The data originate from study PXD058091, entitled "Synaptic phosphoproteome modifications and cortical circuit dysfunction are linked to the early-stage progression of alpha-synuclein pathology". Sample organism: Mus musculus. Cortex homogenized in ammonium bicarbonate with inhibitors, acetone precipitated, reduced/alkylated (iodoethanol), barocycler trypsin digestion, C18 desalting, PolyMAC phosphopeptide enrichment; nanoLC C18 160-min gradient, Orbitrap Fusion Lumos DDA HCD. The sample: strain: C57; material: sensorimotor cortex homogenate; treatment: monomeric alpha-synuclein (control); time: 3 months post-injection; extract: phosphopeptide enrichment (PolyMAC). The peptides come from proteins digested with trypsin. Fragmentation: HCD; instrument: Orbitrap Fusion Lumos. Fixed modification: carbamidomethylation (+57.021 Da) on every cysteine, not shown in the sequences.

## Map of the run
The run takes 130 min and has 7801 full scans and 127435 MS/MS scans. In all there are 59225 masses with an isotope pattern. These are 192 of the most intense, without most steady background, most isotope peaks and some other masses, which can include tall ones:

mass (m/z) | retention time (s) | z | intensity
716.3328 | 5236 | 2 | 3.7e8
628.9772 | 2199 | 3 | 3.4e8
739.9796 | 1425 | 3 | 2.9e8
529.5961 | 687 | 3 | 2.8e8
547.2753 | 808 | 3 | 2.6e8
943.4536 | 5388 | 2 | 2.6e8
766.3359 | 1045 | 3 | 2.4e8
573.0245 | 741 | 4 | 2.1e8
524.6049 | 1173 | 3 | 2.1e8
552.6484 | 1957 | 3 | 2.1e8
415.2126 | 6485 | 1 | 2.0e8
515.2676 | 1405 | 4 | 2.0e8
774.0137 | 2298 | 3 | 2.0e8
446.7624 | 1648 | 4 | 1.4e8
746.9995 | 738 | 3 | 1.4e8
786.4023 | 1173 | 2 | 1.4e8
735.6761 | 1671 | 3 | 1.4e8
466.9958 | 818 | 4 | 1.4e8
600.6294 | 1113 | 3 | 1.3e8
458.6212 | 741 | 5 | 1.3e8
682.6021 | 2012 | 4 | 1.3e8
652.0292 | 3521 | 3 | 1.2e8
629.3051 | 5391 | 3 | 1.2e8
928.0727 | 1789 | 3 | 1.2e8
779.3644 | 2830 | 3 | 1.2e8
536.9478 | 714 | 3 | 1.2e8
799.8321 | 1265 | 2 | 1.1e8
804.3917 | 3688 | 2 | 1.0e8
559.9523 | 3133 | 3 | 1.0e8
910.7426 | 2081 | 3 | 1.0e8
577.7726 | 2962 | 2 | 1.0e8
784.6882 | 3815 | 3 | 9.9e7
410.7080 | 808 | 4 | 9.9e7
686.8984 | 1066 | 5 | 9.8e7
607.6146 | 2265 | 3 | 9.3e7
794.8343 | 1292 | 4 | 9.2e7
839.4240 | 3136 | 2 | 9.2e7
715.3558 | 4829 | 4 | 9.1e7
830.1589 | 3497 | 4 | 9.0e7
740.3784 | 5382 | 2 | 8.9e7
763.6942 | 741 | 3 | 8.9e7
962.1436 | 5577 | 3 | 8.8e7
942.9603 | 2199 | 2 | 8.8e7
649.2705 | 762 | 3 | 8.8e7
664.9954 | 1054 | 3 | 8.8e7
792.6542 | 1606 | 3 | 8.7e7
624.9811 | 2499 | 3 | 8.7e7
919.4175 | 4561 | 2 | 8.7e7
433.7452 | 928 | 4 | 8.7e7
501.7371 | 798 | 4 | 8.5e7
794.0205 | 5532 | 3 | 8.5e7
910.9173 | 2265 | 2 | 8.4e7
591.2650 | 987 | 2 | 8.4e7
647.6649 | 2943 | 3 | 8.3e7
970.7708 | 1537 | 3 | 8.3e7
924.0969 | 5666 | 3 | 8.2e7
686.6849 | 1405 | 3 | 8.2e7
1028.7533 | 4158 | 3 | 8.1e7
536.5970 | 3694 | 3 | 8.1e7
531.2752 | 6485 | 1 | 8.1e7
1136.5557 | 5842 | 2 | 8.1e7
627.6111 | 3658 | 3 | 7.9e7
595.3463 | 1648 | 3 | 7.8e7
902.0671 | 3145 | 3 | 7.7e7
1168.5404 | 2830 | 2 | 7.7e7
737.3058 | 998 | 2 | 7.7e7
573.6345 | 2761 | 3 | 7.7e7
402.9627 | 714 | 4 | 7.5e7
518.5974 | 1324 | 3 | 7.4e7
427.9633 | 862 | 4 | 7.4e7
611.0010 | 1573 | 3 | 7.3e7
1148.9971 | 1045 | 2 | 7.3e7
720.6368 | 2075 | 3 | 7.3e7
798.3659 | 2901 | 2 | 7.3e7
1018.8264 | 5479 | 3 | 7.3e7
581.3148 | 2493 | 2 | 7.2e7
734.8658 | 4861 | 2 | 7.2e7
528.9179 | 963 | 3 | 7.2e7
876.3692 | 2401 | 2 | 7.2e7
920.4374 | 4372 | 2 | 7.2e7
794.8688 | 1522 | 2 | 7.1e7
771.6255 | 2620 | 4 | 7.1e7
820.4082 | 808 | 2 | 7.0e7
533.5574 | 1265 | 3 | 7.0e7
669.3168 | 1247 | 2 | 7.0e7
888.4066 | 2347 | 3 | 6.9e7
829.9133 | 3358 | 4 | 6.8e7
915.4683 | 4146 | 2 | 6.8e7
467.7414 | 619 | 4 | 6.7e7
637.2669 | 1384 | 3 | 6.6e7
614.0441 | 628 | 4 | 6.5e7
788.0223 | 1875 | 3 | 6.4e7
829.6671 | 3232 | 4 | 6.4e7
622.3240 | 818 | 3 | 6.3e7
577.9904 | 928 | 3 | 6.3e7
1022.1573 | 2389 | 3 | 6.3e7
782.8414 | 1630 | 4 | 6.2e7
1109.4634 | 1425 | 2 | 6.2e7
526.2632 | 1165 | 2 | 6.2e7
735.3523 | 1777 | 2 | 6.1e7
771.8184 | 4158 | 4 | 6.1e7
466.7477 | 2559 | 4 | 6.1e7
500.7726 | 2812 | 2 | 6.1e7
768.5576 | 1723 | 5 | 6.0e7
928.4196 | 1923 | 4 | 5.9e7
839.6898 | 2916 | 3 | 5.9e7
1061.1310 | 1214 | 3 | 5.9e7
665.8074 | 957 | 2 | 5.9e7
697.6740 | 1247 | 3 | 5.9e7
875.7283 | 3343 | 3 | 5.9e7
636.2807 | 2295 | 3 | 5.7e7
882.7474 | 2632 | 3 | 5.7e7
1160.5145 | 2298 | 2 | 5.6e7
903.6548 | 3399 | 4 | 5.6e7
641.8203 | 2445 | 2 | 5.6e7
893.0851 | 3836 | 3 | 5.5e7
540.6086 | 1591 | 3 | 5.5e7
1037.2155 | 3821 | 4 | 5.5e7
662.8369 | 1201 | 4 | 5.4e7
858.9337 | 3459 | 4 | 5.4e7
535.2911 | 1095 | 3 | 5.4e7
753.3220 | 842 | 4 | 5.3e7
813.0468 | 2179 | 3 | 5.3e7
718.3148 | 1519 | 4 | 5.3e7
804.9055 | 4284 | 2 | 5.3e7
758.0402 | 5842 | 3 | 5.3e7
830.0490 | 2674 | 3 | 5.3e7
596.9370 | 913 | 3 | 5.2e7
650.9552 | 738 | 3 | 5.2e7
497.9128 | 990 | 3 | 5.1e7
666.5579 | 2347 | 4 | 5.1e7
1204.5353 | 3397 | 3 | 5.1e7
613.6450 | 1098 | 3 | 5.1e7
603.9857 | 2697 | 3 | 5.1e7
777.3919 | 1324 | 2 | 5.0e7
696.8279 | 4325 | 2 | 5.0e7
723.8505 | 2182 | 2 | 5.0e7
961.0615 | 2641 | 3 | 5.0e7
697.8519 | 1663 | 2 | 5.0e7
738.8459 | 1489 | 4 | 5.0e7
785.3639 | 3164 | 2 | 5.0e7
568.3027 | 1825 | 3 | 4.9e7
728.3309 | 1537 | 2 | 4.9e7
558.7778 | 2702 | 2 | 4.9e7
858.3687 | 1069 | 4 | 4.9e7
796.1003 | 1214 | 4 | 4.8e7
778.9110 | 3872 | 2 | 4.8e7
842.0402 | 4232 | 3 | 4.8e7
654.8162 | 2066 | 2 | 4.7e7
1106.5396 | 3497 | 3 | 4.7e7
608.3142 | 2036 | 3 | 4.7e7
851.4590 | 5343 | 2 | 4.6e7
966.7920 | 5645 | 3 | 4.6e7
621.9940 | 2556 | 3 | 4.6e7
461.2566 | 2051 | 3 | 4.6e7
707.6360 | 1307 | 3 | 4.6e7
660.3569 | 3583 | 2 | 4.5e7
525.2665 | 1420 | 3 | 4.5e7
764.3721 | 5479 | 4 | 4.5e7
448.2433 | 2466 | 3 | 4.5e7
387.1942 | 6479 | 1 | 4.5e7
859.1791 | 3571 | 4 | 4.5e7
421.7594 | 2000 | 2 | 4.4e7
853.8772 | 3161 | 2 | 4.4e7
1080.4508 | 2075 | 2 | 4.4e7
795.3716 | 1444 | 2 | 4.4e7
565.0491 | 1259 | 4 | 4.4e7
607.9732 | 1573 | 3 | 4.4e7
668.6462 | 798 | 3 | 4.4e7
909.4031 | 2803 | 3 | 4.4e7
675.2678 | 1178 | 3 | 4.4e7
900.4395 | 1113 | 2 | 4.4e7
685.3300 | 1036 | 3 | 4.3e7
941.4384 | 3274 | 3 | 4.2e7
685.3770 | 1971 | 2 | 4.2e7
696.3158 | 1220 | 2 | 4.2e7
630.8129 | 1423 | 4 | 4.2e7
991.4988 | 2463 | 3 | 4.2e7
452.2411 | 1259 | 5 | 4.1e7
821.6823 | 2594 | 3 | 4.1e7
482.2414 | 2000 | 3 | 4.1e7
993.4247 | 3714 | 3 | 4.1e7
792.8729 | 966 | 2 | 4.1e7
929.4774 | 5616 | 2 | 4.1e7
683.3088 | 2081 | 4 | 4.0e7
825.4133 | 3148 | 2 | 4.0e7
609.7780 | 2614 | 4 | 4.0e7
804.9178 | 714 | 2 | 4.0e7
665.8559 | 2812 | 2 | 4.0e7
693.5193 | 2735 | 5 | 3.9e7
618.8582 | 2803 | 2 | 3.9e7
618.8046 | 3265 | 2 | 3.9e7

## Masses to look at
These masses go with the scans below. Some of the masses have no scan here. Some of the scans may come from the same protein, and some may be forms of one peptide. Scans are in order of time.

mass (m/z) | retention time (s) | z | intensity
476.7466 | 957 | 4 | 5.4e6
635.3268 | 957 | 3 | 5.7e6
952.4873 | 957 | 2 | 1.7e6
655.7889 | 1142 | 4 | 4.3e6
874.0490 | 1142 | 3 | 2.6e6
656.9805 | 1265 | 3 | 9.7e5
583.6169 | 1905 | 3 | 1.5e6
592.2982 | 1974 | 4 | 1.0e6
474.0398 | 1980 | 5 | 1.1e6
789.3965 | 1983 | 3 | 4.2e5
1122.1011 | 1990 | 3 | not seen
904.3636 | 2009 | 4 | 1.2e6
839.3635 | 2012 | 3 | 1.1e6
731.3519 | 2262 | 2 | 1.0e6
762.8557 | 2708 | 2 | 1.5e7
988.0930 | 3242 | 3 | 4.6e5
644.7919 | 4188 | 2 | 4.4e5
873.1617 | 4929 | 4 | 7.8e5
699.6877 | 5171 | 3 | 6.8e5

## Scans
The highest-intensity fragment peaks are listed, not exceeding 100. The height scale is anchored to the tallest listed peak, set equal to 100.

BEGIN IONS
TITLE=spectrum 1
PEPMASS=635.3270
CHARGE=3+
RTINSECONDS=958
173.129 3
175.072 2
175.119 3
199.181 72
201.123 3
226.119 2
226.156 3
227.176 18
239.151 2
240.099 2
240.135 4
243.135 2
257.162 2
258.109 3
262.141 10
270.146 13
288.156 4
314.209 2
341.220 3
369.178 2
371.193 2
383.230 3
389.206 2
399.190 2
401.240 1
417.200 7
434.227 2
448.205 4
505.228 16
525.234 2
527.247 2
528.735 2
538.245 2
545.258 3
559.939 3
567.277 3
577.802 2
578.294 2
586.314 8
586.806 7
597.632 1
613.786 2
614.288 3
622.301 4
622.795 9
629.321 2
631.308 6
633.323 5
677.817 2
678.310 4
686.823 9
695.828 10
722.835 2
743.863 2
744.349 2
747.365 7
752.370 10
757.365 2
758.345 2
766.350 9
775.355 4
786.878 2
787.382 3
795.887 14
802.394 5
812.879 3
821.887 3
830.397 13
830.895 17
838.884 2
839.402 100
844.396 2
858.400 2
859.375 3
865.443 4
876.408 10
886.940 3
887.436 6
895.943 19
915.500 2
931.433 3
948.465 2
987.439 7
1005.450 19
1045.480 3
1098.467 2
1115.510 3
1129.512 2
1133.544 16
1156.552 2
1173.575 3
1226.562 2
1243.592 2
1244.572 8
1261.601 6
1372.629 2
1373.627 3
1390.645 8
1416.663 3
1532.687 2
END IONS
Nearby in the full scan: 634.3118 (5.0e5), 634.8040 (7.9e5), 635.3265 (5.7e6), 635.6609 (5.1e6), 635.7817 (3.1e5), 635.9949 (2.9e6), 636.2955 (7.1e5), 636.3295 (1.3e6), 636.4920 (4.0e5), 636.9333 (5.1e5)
ID: IISSIEQKEENKGGEDK [0.99]
Protein: 14-3-3 protein epsilon (Ywhae, P62259)
Labelled peaks: 262.14 y2 +DK, 448.21 y4 +GE, 505.23 y5 +G, 633.32 y6 +K, 747.37 y7 +N, 876.41 y8 +E, 1005.45 y9 +E, 1133.54 y10 +K, 567.28 y10²⁺, 1261.60 y11 +Q, 631.31 y11²⁺, 1390.65 y12 +E, 695.83 y12²⁺, 752.37 y13²⁺ +I, 795.89 y14²⁺ +S, 839.40 y15²⁺ +S, 559.94 y15³⁺, 895.94 y16²⁺ +I, 597.63 y16³⁺, 227.18 b2 +II, 314.21 b3 +S, 401.24 b4 +S, 858.40 y8-H2O, 859.38 y8-NH3, 987.44 y9-H2O, 1243.59 y11-H2O, 1244.57 y11-NH3, 622.30 y11-H2O²⁺, 622.80 y11-NH3²⁺, 1372.63 y12-H2O, 1373.63 y12-NH3, 686.82 y12-H2O²⁺, 743.86 y13-NH3²⁺, 786.88 y14-H2O²⁺, 830.40 y15-H2O²⁺, 830.90 y15-NH3²⁺, 886.94 y16-H2O²⁺, 887.44 y16-NH3²⁺, 383.23 b4-H2O, 199.18 a2, 629.32 precursor-H2O³⁺, 173.13 internal IS-CO, 175.07 internal SS, 201.12 internal IS, 240.10 internal EQ-H2O, 243.14 internal IE, 257.16 internal QK, 258.11 internal EQ, 270.15 internal ISS-H2O, 288.16 internal ISS, 371.19 internal IEQ, 417.20 internal SSIE, 787.38 y14-H2O²⁺ isotope

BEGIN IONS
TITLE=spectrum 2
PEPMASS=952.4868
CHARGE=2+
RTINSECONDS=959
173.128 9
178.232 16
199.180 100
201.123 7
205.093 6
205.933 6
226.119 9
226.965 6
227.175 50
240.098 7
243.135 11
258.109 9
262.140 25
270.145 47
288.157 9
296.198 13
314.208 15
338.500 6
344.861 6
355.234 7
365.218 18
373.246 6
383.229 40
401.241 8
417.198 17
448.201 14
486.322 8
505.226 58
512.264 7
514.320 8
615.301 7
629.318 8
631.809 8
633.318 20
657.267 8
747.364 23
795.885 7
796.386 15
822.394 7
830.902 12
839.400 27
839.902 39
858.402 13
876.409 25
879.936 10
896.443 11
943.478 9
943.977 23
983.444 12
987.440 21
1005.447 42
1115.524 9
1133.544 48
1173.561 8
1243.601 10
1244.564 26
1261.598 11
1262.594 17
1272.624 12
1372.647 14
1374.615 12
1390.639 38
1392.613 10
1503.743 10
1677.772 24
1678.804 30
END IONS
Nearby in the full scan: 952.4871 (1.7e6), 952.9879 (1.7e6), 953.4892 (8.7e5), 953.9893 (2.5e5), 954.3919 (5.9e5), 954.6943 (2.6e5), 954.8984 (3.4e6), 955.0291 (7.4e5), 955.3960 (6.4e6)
The same neutral mass as scan 1, in a different charge state and at about the same time. Shared peaks include scan 1's y7, y8, y9, y10, y11, y12, y14²⁺ and y15²⁺.
ID: IISSIEQKEENKGGEDK [0.99]
Protein: 14-3-3 protein epsilon (Ywhae, P62259)
Labelled peaks: 262.14 y2 +DK, 448.20 y4 +GE, 505.23 y5 +G, 633.32 y6 +K, 747.36 y7 +N, 876.41 y8 +E, 1005.45 y9 +E, 1133.54 y10 +K, 1261.60 y11 +Q, 1390.64 y12 +E, 1503.74 y13 +I, 795.89 y14²⁺ +S, 1677.77 y15 +S, 839.40 y15²⁺, 227.18 b2 +II, 314.21 b3 +S, 401.24 b4 +S, 514.32 b5 +I, 615.30 y6-H2O, 858.40 y8-H2O, 987.44 y9-H2O, 1115.52 y10-H2O, 1243.60 y11-H2O, 1244.56 y11-NH3, 1372.65 y12-H2O, 830.90 y15-NH3²⁺, 296.20 b3-H2O, 383.23 b4-H2O, 199.18 a2, 373.25 a4, 943.48 precursor-H2O²⁺, 943.98 precursor-NH3²⁺, 173.13 internal IS-CO, 201.12 internal IS, 240.10 internal EQ-H2O, 243.14 internal IE, 258.11 internal EQ, 270.15 internal ISS-H2O, 288.16 internal ISS, 417.20 internal SSIE, 839.90 y15²⁺ isotope, 1262.59 y11 isotope

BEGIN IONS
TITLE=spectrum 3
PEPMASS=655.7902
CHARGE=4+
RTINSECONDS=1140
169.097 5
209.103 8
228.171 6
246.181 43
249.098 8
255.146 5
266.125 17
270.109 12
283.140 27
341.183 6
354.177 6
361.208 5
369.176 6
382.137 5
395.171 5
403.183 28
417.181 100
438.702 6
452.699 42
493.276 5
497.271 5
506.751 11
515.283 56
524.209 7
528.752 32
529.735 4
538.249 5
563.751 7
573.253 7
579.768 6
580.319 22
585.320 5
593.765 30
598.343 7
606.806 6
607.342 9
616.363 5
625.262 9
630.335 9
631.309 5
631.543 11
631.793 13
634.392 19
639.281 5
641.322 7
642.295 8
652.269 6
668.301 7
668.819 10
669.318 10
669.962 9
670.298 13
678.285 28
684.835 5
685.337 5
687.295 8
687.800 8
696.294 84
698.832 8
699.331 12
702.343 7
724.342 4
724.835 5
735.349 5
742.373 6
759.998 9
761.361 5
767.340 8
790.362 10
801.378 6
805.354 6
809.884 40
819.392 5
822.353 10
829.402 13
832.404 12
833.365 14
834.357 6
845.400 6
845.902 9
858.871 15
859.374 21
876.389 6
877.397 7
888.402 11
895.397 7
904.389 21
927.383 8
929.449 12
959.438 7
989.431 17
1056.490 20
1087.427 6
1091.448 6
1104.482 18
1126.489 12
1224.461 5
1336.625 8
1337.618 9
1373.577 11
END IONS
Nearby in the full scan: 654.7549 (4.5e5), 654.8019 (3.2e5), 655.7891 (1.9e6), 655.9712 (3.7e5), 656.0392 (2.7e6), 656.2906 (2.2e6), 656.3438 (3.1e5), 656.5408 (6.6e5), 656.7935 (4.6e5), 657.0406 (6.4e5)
ID: HQEETAHAPGQPLHCSTGS(+79.97)PGDVK [0.90]; alternatively HQEETAHAPGQPLHCST(+79.97)GSPGDVK [0.05]
Protein: Sickle tail protein (Skt, A2AQ25)
Labelled peaks, taking the likeliest candidate: 246.18 y2 +VK, 361.21 y3 +D, 515.28 y5 +PG, 927.38 y9, 1087.43 y10 +C, 1224.46 y11 +H, 858.87 y16²⁺, 266.13 b2 +HQ, 395.17 b3 +E, 524.21 b4 +E, 625.26 b5 +T, 696.29 b6 +A, 833.37 b7 +H, 417.18 b7²⁺, 904.39 b8 +A, 452.70 b8²⁺, 529.74 b10²⁺ +PG, 593.77 b11²⁺ +Q, 642.30 b12²⁺ +P, 698.83 b13²⁺ +L, 228.17 y2-H2O, 497.27 y5-H2O, 641.32 y7-H3PO4, 742.37 y8-H3PO4, 822.35 y8-H2O, 829.40 y9-H3PO4, 989.43 y10-H3PO4, 1126.49 y11-H3PO4, 563.75 y11-H3PO4²⁺, 1336.63 y13-H3PO4, 668.82 y13-H3PO4²⁺, 761.36 y15-H3PO4²⁺, 809.88 y16-H3PO4²⁺, 845.40 y17-H3PO4²⁺, 1104.48 y21-H2O²⁺, 249.10 b2-NH3, 678.29 b6-H2O, 668.30 a6, 805.35 a7, 169.10 internal AP, 209.10 internal AH, 270.11 internal PGD, 283.14 internal PGQ, 354.18 internal APGQ, 369.18 internal PGDV, 493.28 internal PGQPL, 630.34 internal PGQPLH, 669.32 y13-H3PO4²⁺ isotope, 699.33 b13²⁺ isotope, 845.90 y17-H3PO4²⁺ isotope, 859.37 y16²⁺ isotope, 1337.62 y13-H3PO4 isotope
Probable second peptide in the scan: AALPAGEGGSPEGAK, 2+, precursor 656.33. Ions: 702.34 y8, 888.40 y10, 959.44 y11, 1056.49 y12

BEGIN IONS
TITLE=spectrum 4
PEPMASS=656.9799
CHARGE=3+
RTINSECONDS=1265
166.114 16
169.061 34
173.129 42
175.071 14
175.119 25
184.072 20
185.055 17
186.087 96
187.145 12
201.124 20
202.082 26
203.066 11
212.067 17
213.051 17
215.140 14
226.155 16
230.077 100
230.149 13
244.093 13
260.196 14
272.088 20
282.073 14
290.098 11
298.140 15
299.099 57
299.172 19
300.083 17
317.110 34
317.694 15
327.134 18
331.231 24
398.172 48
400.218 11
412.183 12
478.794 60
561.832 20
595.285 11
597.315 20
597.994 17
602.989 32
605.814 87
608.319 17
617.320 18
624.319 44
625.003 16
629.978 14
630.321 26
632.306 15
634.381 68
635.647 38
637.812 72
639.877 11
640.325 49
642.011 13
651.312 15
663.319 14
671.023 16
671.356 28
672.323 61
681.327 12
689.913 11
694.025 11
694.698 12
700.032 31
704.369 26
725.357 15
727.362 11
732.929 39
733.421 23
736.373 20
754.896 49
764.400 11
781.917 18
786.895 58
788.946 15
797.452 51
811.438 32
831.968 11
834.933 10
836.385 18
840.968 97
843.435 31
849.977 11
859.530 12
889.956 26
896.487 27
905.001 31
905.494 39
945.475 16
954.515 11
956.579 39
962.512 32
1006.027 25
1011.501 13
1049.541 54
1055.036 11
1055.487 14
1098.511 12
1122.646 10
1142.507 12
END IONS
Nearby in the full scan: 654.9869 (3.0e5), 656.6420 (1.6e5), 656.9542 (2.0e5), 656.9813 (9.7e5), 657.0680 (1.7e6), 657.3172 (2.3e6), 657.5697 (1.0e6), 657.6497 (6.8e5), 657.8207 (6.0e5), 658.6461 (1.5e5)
ID: GQLTKS(+79.97)PLAQM(+15.99)EEERR [0.90]
Protein: Septin-7 (Septin7, O55131)
Labelled peaks: 175.12 y1 +R, 166.11 y2²⁺ +R, 637.81 y10²⁺, 595.29 y14³⁺, 186.09 b2 +GQ, 299.17 b3 +L, 400.22 b4 +T, 605.81 y10-CH4SO²⁺, 672.32 y11-H3PO4²⁺, 736.37 y12-H3PO4²⁺, 786.90 y13-H3PO4²⁺, 843.44 y14-H3PO4²⁺, 169.06 b2-NH3, 624.32 precursor-H3PO4³⁺, 635.65 precursor-CH4SO³⁺

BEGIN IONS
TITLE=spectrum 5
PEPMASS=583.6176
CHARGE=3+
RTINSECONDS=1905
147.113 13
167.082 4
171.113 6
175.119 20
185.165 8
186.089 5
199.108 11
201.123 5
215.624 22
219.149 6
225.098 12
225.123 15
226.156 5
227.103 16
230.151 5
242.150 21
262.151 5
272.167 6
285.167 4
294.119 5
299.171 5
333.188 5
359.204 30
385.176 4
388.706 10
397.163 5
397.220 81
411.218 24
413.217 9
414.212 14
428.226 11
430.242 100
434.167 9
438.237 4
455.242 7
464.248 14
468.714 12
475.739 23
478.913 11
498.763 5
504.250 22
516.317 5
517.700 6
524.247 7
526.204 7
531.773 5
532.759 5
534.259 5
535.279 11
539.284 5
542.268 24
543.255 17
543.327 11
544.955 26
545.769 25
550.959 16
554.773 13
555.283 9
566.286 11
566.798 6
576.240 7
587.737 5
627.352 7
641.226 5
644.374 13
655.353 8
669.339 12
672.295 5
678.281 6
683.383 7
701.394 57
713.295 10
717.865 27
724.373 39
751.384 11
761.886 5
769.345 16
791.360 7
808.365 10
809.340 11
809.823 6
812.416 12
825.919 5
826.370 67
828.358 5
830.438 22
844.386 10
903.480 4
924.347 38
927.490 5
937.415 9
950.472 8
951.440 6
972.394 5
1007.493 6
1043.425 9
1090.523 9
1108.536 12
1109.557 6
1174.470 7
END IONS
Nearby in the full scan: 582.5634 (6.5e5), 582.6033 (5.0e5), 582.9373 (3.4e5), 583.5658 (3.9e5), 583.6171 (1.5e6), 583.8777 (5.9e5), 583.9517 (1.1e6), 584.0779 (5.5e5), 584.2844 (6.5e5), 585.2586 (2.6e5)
ID: RQEQLS(+79.97)PEGTLPASR [0.99]
Protein: Sickle tail protein (Skt, A2AQ25)
Labelled peaks: 175.12 y1 +R, 262.15 y2 +S, 333.19 y3 +A, 430.24 y4 +P, 215.62 y4²⁺, 543.33 y5 +L, 272.17 y5²⁺, 644.37 y6 +T, 701.39 y7 +G, 830.44 y8 +E, 927.49 y9 +P, 464.25 y9²⁺, 285.17 b2 +RQ, 414.21 b3 +E, 542.27 b4 +Q, 655.35 b5 +L, 413.22 y4-NH3, 627.35 y6-NH3, 683.38 y7-H2O, 455.24 y9-H2O²⁺, 498.76 y10-H3PO4²⁺, 724.37 b6-H3PO4, 411.22 b7-H3PO4²⁺, 950.47 b8-H3PO4, 475.74 b8-H3PO4²⁺, 1007.49 b9-H3PO4, 504.25 b9-H3PO4²⁺, 1108.54 b10-H3PO4, 554.77 b10-H3PO4²⁺, 550.96 precursor-H3PO4³⁺, 199.11 internal PE-CO, 227.10 internal PE, 242.15 internal QL

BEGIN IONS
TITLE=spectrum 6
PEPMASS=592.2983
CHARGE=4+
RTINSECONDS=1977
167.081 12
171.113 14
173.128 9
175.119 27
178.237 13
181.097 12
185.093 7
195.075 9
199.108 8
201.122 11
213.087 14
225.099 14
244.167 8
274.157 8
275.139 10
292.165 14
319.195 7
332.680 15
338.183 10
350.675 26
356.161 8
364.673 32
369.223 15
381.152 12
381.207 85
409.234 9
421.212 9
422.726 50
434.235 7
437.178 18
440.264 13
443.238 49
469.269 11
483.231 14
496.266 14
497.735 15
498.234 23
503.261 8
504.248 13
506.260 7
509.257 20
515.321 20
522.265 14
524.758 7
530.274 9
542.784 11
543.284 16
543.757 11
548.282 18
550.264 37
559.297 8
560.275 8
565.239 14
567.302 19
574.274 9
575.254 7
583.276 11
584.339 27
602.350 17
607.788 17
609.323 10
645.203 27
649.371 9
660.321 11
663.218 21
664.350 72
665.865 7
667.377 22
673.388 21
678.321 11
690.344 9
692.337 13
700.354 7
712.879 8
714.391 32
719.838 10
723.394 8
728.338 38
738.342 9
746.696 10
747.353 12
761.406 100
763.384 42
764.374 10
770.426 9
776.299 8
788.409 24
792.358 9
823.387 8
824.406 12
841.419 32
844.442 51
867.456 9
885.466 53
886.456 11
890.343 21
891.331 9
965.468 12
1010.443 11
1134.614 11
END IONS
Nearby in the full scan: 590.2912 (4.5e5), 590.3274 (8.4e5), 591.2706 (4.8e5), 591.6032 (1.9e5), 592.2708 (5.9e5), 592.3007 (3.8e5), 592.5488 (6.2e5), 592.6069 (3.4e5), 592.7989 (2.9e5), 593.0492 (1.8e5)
ID: KYPDSHLPTLGSKT(+79.97)PPASPHR [0.98]
Protein: Sickle tail protein (Skt, A2AQ25)
Labelled peaks: 175.12 y1 +R, 409.23 y3 +PH, 496.27 y4 +S, 567.30 y5 +A, 664.35 y6 +P, 332.68 y6²⁺, 761.41 y7 +P, 381.21 y7²⁺, 607.79 y11²⁺, 763.38 y14²⁺ +PTL, 509.26 y14³⁺, 692.34 y19³⁺, 746.70 y20³⁺ +Y, 560.28 y20⁴⁺, 292.17 b2 +KY, 504.25 b4 +PD, 728.34 b6 +SH, 364.67 b6²⁺, 841.42 b7 +L, 421.21 b7²⁺, 712.88 b13²⁺, 844.44 y8-H3PO4, 422.73 y8-H3PO4²⁺, 665.87 y13-H3PO4²⁺, 714.39 y14-H3PO4²⁺, 274.16 b2-H2O, 275.14 b2-NH3, 356.16 b6-NH3²⁺, 824.41 b7-NH3, 1134.61 b10-H2O, 167.08 internal SP-H2O, 171.11 internal LG, 181.10 internal PT-H2O, 185.09 internal SP, 199.11 internal PT, 213.09 internal PD, 225.10 internal SH, 338.18 internal SHL, 437.18 internal PDSH, 550.26 internal PDSHL, 584.34 internal PTLGSK

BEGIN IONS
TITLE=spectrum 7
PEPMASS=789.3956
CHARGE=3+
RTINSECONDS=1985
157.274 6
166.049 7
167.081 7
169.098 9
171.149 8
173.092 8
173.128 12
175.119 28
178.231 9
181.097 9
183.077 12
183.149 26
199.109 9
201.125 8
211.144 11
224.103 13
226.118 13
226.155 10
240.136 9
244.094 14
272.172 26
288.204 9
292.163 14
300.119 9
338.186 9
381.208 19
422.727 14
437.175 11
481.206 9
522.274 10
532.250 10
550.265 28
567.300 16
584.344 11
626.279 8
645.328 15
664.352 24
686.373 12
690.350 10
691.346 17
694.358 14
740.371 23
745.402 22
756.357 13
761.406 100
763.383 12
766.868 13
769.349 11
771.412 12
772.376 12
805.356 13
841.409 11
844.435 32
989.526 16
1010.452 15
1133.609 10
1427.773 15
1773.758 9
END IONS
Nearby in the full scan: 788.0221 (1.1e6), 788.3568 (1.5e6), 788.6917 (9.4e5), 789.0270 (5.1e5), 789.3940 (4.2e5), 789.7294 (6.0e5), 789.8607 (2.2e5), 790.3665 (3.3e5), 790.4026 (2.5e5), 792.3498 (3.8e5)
Same neutral mass as scan 6, in a different charge state and at about the same time. Shared peaks include scan 6's b2, b7, y1, y5, y6, y7, y7²⁺ and y14²⁺.
ID: KYPDSHLPTLGSKT(+79.97)PPASPHR [0.85]
Protein: Sickle tail protein (Skt, A2AQ25)
Labelled peaks: 175.12 y1 +R, 567.30 y5, 664.35 y6 +P, 761.41 y7 +P, 381.21 y7²⁺, 763.38 y14²⁺, 292.16 b2 +KY, 841.41 b7, 550.27 y5-NH3, 844.44 y8-H3PO4, 422.73 y8-H3PO4²⁺, 1427.77 y14-H3PO4, 300.12 internal PDS, 437.18 internal PDSH, 584.34 internal PTLGSK

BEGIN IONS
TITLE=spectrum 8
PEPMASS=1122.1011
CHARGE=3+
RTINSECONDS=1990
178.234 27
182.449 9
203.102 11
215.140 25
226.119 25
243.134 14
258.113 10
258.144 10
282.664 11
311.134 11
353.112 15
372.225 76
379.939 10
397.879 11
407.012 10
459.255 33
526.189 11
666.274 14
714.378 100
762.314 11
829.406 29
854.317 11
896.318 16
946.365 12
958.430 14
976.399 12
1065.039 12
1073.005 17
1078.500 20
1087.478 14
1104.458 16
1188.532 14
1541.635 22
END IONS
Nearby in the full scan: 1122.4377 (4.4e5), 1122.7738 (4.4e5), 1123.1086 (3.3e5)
ID: ELVGDTGS(+79.97)QEGDNEQPS(+79.97)GSETEEDPSASPQK [0.25]; alternatively ELVGDTGS(+79.97)QEGDNEQPSGS(+79.97)ETEEDPSASPQK [0.20]; alternatively ELVGDT(+79.97)GSQEGDNEQPS(+79.97)GSETEEDPSASPQK [0.15]; alternatively ELVGDT(+79.97)GSQEGDNEQPSGS(+79.97)ETEEDPSASPQK [0.15]
Protein: Small integral membrane protein 13 (Smim13, E9Q942), if the peptide is right
Labelled peaks, taking the likeliest candidate: 372.23 y3 +PQK, 459.26 y4 +S, 714.38 y7 +PSA, 829.41 y8 +D, 958.43 y9 +E, 1087.48 y10 +E, 1188.53 y11 +T, 243.13 b2 +EL, 258.14 y2-NH3, 1541.64 b15-H3PO4, 215.14 a2, 226.12 internal QP

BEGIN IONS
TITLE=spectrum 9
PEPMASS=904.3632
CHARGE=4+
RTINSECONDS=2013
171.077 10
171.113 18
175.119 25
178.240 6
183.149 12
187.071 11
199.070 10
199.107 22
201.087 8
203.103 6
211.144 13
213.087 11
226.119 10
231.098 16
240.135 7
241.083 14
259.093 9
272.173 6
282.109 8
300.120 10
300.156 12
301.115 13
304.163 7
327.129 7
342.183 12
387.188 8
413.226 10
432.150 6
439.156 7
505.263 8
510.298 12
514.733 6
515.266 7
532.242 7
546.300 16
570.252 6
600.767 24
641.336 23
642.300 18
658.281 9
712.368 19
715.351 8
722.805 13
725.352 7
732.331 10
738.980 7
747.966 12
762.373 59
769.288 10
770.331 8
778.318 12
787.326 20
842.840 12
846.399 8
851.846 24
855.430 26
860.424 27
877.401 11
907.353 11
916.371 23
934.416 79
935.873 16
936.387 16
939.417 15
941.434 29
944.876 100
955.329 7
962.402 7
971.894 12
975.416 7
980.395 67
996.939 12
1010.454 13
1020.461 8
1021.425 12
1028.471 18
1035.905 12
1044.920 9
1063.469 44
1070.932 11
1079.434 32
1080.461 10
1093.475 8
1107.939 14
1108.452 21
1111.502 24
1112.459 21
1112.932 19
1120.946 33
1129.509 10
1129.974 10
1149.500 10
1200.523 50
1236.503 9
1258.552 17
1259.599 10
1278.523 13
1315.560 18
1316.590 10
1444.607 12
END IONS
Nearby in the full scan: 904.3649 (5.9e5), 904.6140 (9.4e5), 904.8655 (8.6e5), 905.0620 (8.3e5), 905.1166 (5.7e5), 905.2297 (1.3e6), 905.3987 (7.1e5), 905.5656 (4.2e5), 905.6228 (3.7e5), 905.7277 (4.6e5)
ID: TPTPLMANDSTETS(+79.97)EAGEEEEDHEGDSENKER [0.65]; alternatively TPTPLMANDSTET(+79.97)SEAGEEEEDHEGDSENKER [0.15]; alternatively TPTPLMANDS(+79.97)TETSEAGEEEEDHEGDSENKER [0.10]; alternatively TPTPLMANDST(+79.97)ETSEAGEEEEDHEGDSENKER [0.10]
Protein: Synaptic vesicle membrane protein VAT-1 homolog-like (Vat1l, Q80TB8)
Labelled peaks, taking the likeliest candidate: 175.12 y1 +R, 304.16 y2 +E, 546.30 y4 +NK, 762.37 y6 +SE, 877.40 y7 +D, 934.42 y8 +G, 1063.47 y9 +E, 532.24 y9²⁺, 1200.52 y10 +H, 600.77 y10²⁺, 1315.56 y11 +D, 658.28 y11²⁺, 1444.61 y12 +E, 722.81 y12²⁺, 787.33 y13²⁺ +E, 851.85 y14²⁺ +E, 916.37 y15²⁺ +E, 944.88 y16²⁺ +G, 980.40 y17²⁺ +A, 1044.92 y18²⁺ +E, 199.11 b2 +TP, 300.16 b3 +T, 510.30 b5 +PL, 641.34 b6 +M, 712.37 b7 +A, 941.43 b9 +ND, 1028.47 b10 +S, 1129.51 b11 +T, 1258.55 b12 +E, 778.32 y13-H2O²⁺, 842.84 y14-H2O²⁺, 907.35 y15-H2O²⁺, 935.87 y16-H2O²⁺, 971.89 y17-NH3²⁺, 1035.91 y18-H2O²⁺, 1079.43 y19-H3PO4²⁺, 1010.45 b10-H2O, 1111.50 b11-H2O, 171.11 a2, 183.15 internal PL-CO, 187.07 internal GE, 201.09 internal EA, 203.10 internal TE-CO, 211.14 internal PL, 213.09 internal TE-H2O, 231.10 internal TE, 241.08 internal EE-H2O, 259.09 internal EE, 301.12 internal AND, 342.18 internal PLM, 439.16 internal DHEG

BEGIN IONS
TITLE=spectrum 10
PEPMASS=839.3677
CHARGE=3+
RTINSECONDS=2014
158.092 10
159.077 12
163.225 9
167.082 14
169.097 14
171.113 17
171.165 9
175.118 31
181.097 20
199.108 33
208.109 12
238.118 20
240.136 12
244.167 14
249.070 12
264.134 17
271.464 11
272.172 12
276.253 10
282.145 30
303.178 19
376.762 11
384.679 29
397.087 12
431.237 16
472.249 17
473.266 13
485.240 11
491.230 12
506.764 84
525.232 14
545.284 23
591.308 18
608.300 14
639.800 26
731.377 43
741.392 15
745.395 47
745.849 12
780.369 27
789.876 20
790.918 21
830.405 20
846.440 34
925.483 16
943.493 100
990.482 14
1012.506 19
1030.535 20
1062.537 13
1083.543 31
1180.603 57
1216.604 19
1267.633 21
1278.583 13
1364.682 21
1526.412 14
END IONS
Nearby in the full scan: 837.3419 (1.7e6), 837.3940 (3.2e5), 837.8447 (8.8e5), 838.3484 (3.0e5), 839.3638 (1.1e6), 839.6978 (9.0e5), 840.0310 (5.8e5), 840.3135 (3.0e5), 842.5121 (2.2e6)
ID: AAPTTSSSSS(+79.97)PPSPAS(+79.97)PTSLNQGAR [0.30]; alternatively AAPTTS(+79.97)SSSSPPSPAS(+79.97)PTSLNQGAR [0.15]; alternatively AAPTTSS(+79.97)SSSPPSPAS(+79.97)PTSLNQGAR [0.15]; alternatively AAPTTSSS(+79.97)SSPPSPAS(+79.97)PTSLNQGAR [0.15]
Protein: Sickle tail protein (Skt, A2AQ25), if the peptide is right
Labelled peaks, taking the likeliest candidate: 175.12 y1 +R, 303.18 y3 +GA, 431.24 y4 +Q, 545.28 y5 +N, 745.40 y7 +SL, 846.44 y8 +T, 943.49 y9 +P, 472.25 y9²⁺, 1278.58 y12 +PAS(+79.97), 639.80 y12²⁺, 780.37 y15²⁺ +PPS, 240.14 b3 +AAP, 158.09 y1-NH3, 925.48 y9-H2O, 1012.51 y10-H3PO4, 506.76 y10-H3PO4²⁺, 1083.54 y11-H3PO4, 1180.60 y12-H3PO4, 1267.63 y13-H3PO4, 1364.68 y14-H3PO4, 731.38 y15-H3PO4²⁺, 169.10 internal AP, 171.11 internal PT-CO, 181.10 internal PT-H2O, 199.11 internal PT, 264.13 internal PPS-H2O, 282.15 internal PPS

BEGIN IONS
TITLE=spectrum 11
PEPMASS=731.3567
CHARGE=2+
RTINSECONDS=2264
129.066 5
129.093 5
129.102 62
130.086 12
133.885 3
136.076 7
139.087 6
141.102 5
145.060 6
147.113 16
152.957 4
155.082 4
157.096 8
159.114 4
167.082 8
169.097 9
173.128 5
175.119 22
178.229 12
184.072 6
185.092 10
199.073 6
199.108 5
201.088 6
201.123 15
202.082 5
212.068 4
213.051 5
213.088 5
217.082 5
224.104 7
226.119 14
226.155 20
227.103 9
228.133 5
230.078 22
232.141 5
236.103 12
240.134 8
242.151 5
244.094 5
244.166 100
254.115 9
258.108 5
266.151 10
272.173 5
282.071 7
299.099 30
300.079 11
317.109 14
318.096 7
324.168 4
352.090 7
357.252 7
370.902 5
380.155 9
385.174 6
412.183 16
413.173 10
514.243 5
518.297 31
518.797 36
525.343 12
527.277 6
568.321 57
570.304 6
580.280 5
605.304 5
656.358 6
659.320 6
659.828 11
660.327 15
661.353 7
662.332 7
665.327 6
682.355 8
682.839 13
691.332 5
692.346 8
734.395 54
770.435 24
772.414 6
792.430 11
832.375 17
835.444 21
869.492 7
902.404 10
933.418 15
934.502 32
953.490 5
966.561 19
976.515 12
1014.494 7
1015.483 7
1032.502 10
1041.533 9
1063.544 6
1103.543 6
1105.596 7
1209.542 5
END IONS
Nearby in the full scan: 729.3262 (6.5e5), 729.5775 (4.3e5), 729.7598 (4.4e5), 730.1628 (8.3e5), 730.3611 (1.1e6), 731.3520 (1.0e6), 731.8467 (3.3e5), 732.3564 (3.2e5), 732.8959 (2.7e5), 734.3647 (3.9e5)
ID: GSPSS(+79.97)PVGSTPAIPK [0.95]
Protein: Zinc finger protein 532 (Znf532, Q6NXK2)
Labelled peaks: 147.11 y1 +K, 244.17 y2 +P, 357.25 y3 +I, 525.34 y5 +PA, 770.44 y8 +GST, 869.49 y9 +V, 966.56 y10 +P, 659.32 y13²⁺ +PSS(+79.97), 145.06 b2 +GS, 129.10 y1-H2O, 130.09 y1-NH3, 226.16 y2-H2O, 518.30 y11-H3PO4²⁺, 224.10 b3-H2O, 682.36 precursor-H3PO4²⁺, 352.09 internal PSS(+79.97), 518.80 y11-H3PO4²⁺ isotope

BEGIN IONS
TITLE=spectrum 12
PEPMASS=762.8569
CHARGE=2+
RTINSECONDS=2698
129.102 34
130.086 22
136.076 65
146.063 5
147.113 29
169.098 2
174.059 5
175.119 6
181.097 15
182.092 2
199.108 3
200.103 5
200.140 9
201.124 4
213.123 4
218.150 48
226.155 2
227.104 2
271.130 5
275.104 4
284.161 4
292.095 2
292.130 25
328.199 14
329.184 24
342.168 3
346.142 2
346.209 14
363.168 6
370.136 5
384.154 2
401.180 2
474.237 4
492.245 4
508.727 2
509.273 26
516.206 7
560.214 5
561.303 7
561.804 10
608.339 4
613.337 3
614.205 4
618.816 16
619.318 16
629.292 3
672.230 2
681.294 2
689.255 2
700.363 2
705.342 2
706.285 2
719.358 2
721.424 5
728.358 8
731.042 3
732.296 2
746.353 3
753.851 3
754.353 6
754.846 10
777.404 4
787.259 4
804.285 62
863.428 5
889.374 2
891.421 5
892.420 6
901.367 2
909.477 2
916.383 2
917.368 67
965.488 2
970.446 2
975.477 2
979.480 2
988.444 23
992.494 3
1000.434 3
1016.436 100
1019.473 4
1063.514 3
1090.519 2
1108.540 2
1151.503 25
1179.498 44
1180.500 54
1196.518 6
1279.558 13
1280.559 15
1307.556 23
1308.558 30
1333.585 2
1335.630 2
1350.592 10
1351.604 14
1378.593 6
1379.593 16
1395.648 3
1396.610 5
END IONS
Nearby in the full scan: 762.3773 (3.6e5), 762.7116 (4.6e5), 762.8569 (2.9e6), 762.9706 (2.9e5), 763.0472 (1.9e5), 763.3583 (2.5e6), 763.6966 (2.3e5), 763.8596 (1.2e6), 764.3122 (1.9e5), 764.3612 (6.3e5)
ID: (+42.01)-MDDREDLVYQAK [0.99]
Protein: 14-3-3 protein epsilon (Ywhae, P62259)
Labelled peaks: 147.11 y1 +K, 218.15 y2 +A, 346.21 y3 +Q, 509.27 y4 +Y, 608.34 y5 +V, 721.42 y6 +L, 965.49 y8 +ED, 561.30 y9²⁺ +R, 618.82 y10²⁺ +D, 174.06 b1 +(+42.01)-M, 560.21 b4 +DDR, 689.26 b5 +E, 804.29 b6 +D, 917.37 b7 +L, 1016.44 b8 +V, 508.73 b8²⁺, 1179.50 b9 +Y, 1307.56 b10 +Q, 1378.59 b11 +A, 129.10 y1-H2O, 130.09 y1-NH3, 200.14 y2-H2O, 201.12 y2-NH3, 328.20 y3-H2O, 329.18 y3-NH3, 492.25 y4-NH3, 672.23 b5-NH3, 787.26 b6-NH3, 681.29 b11-NH3²⁺, 146.06 a1, 889.37 a7, 988.44 a8, 1151.50 a9, 1279.56 a10, 1350.59 a11, 753.85 precursor-H2O²⁺, 200.10 internal QA, 292.13 internal YQ, 363.17 internal YQA, 401.18 internal DRE, 516.21 internal DDRE, 136.08 immonium Y, 561.80 y9²⁺ isotope, 619.32 y10²⁺ isotope, 754.35 precursor-H2O²⁺ isotope, 1180.50 b9 isotope, 1280.56 a10 isotope, 1308.56 b10 isotope, 1351.60 a11 isotope

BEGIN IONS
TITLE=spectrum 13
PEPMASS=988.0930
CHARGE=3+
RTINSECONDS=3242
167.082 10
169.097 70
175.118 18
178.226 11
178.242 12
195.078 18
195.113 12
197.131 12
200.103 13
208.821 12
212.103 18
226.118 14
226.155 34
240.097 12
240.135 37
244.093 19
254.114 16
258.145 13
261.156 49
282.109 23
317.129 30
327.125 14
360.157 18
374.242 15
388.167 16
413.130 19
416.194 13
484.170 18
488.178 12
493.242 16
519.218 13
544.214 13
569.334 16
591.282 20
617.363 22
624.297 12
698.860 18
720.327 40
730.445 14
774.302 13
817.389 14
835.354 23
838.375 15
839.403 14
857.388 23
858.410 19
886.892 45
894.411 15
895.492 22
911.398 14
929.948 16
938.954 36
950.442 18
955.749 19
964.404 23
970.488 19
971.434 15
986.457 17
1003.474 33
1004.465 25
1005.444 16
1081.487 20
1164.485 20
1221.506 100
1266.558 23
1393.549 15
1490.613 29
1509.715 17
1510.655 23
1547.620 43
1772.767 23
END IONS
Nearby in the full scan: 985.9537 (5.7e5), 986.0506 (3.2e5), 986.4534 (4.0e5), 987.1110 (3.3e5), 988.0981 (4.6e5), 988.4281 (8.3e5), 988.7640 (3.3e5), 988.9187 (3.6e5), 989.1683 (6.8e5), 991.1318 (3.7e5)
ID: GDAAGDKLELSEDS(+79.97)PNS(+79.97)EQELDKIGGK [0.65]; alternatively GDAAGDKLELS(+79.97)EDSPNS(+79.97)EQELDKIGGK [0.15]; alternatively GDAAGDKLELS(+79.97)EDS(+79.97)PNSEQELDKIGGK [0.05]
Protein: Sickle tail protein (Skt, A2AQ25)
Labelled peaks, taking the likeliest candidate: 261.16 y3 +GGK, 374.24 y4 +I, 617.36 y6 +DK, 730.45 y7 +L, 244.09 b3 +GDA, 970.49 b10, 1266.56 y11-NH3, 698.86 y13-H3PO4²⁺, 1547.62 b15-H2O

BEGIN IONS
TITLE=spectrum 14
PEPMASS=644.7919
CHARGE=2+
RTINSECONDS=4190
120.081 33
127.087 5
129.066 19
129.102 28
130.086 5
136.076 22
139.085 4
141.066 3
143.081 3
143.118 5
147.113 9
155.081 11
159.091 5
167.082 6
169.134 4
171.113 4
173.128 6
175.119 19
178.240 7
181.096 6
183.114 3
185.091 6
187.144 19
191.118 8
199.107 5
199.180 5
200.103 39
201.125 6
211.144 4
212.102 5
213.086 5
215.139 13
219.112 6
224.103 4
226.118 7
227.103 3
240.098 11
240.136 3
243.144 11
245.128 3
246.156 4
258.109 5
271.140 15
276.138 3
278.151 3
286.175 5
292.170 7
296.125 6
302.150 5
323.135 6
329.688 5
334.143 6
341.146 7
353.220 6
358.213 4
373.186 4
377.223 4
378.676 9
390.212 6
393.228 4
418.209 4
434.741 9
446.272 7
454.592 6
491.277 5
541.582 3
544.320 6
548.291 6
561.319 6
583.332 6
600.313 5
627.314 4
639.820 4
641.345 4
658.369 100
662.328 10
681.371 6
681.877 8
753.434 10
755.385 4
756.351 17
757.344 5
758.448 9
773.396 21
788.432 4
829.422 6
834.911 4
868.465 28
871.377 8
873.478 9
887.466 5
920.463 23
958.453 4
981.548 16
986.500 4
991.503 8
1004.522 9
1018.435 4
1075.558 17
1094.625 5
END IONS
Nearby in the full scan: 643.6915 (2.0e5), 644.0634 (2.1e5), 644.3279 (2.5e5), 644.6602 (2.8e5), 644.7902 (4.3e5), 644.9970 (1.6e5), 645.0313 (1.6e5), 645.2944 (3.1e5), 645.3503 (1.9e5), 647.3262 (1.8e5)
ID: AGAAFDPVS(+79.97)FAR [0.99]
Protein: Synaptogyrin-3 (Syngr3, Q8R191)
Labelled peaks: 175.12 y1 +R, 246.16 y2 +A, 393.23 y3 +F, 756.35 y6 +PVS(+79.97), 378.68 y6²⁺, 871.38 y7 +D, 1018.44 y8 +F, 129.07 b2 +AG, 200.10 b3 +A, 271.14 b4 +A, 418.21 b5 +F, 561.32 y5-H3PO4, 658.37 y6-H3PO4, 329.69 y6-H3PO4²⁺, 773.40 y7-H3PO4, 920.46 y8-H3PO4, 991.50 y9-H3PO4, 243.14 a4, 390.21 a5, 334.14 internal AFD, 120.08 immonium F

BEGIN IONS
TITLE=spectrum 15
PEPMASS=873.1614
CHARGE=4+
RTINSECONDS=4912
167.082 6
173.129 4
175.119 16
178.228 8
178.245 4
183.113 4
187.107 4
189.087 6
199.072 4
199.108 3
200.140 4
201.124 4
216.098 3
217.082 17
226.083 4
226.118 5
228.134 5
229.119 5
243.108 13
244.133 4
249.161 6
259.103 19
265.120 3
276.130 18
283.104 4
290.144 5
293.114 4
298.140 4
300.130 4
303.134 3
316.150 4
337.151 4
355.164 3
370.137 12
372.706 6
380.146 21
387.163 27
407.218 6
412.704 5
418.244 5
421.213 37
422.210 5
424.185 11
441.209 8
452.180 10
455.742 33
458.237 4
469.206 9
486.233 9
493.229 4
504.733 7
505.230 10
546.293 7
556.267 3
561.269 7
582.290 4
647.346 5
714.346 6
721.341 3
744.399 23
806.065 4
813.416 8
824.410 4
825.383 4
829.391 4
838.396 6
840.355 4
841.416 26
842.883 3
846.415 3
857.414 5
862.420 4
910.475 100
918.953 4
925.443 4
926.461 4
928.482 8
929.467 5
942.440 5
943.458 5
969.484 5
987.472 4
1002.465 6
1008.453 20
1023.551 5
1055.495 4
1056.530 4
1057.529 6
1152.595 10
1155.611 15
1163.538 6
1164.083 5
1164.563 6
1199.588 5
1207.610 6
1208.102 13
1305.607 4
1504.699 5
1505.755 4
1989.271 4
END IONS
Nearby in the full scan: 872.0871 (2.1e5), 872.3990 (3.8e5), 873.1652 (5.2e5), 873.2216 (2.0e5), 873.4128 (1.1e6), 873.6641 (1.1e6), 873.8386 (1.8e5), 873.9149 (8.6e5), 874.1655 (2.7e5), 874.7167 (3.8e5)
ID: SGNQVSEYISNTFLDKQNDVEIPS(+79.97)PTQKDR [0.99]
Protein: Phosphodiesterase (Pde4b, B1AWC9)
Labelled peaks: 175.12 y1 +R, 290.14 y2 +D, 418.24 y3 +K, 546.29 y4 +Q, 647.35 y5 +T, 744.40 y6 +P, 372.71 y6²⁺, 1008.45 y8 +PS(+79.97), 504.73 y8²⁺, 561.27 y9²⁺ +I, 259.10 b3 +SGN, 387.16 b4 +Q, 486.23 b5 +V, 813.42 y7-H3PO4, 407.22 y7-H3PO4²⁺, 910.48 y8-H3PO4, 455.74 y8-H3PO4²⁺, 1023.55 y9-H3PO4, 1152.60 y10-H3PO4, 926.46 y16-H3PO4²⁺, 1056.53 y18-H3PO4²⁺, 1164.08 y20-H3PO4²⁺, 1207.61 y21-H3PO4²⁺, 370.14 b4-NH3, 469.21 b5-NH3, 458.24 a5, 173.13 internal IS-CO, 183.11 internal IS-H2O, 187.11 internal VS, 189.09 internal SE-CO, 199.07 internal SE-H2O, 199.11 internal PT, 200.14 internal QV-CO, 201.12 internal IS, 216.10 internal NT, 217.08 internal SE, 228.13 internal QV, 229.12 internal LD, 243.11 internal NQ, 265.12 internal EY-CO, 293.11 internal EY, 298.14 internal VSE-H2O, 300.13 internal GNQ, 316.15 internal VSE, 380.15 internal SEY, 493.23 internal SEYI, 1208.10 y21-H3PO4²⁺ isotope

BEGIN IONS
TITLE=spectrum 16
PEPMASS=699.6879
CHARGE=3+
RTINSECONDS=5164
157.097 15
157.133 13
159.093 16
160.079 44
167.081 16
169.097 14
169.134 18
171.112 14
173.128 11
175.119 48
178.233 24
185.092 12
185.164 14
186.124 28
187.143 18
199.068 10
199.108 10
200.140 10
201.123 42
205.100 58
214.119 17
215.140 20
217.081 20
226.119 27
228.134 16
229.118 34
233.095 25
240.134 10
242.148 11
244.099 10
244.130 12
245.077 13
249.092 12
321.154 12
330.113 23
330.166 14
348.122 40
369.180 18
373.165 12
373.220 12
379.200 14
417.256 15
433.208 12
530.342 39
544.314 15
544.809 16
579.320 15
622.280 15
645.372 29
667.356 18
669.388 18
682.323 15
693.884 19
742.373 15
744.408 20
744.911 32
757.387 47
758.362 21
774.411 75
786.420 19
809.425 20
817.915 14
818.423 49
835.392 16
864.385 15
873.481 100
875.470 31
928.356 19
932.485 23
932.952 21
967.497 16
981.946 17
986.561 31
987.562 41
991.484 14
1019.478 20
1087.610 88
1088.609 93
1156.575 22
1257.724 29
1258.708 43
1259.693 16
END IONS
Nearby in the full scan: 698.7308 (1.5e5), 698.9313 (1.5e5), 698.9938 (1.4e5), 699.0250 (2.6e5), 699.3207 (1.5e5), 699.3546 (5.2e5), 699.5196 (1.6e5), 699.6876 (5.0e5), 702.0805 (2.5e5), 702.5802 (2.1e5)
ID: MS(+79.97)DILAEGITIVEDINKR [0.90]
Protein: Syntaxin-binding protein 2 (Stxbp2, Q64324)
Labelled peaks: 175.12 y1 +R, 417.26 y3 +NK, 530.34 y4 +I, 645.37 y5 +D, 774.41 y6 +E, 873.48 y7 +V, 986.56 y8 +I, 1087.61 y9 +T, 544.31 y9²⁺, 1257.72 y11 +GI, 693.88 y12²⁺ +E, 757.39 y6-NH3, 379.20 y6-NH3²⁺, 1088.61 y9 isotope

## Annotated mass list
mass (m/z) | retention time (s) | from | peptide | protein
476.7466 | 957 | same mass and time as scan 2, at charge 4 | IISSIEQKEENKGGEDK | Ywhae
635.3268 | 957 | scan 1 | IISSIEQKEENKGGEDK | Ywhae
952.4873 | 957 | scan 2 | IISSIEQKEENKGGEDK | Ywhae
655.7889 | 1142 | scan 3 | HQEETAHAPGQPLHCSTGS(+79.97)PGDVK (site uncertain) | Skt
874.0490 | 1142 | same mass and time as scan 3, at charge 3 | HQEETAHAPGQPLHCSTGS(+79.97)PGDVK (site uncertain) | Skt
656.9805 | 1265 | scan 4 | GQLTKS(+79.97)PLAQM(+15.99)EEERR | Septin7
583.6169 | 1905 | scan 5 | RQEQLS(+79.97)PEGTLPASR | Skt
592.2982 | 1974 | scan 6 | KYPDSHLPTLGSKT(+79.97)PPASPHR | Skt
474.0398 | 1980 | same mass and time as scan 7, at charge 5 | KYPDSHLPTLGSKT(+79.97)PPASPHR | Skt
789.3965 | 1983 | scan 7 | KYPDSHLPTLGSKT(+79.97)PPASPHR | Skt
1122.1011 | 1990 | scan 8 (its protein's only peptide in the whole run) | ELVGDTGS(+79.97)QEGDNEQPS(+79.97)GSETEEDPSASPQK (only a guess) | Smim13, if the peptide is right (rests on one peptide)
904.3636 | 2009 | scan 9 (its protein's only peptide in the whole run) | TPTPLMANDSTETS(+79.97)EAGEEEEDHEGDSENKER (site uncertain) | Vat1l (rests on one peptide)
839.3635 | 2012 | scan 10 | AAPTTSSSSS(+79.97)PPSPAS(+79.97)PTSLNQGAR (only a guess) | Skt, if the peptide is right
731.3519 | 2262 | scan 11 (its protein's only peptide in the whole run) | GSPSS(+79.97)PVGSTPAIPK | Znf532 (rests on one peptide)
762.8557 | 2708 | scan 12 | (+42.01)-MDDREDLVYQAK | Ywhae
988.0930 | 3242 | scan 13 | GDAAGDKLELSEDS(+79.97)PNS(+79.97)EQELDKIGGK (site uncertain) | Skt
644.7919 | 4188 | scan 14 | AGAAFDPVS(+79.97)FAR | Syngr3
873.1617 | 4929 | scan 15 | SGNQVSEYISNTFLDKQNDVEIPS(+79.97)PTQKDR | Pde4b
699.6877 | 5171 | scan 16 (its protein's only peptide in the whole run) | MS(+79.97)DILAEGITIVEDINKR | Stxbp2 (rests on one peptide)

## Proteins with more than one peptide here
- Scans 1, 2 and 12: 2 peptides of 14-3-3 protein epsilon (Ywhae, P62259). These scans cover residues 1-12 and 62-78 of its 255 residues.
- Scans 3, 5, 6, 7 and 13: 4 peptides of Sickle tail protein (Skt, A2AQ25). These scans cover residues 457-477, 851-874, 1022-1048 and 1642-1656 of its 1946 residues. Scan 10 may belong here too.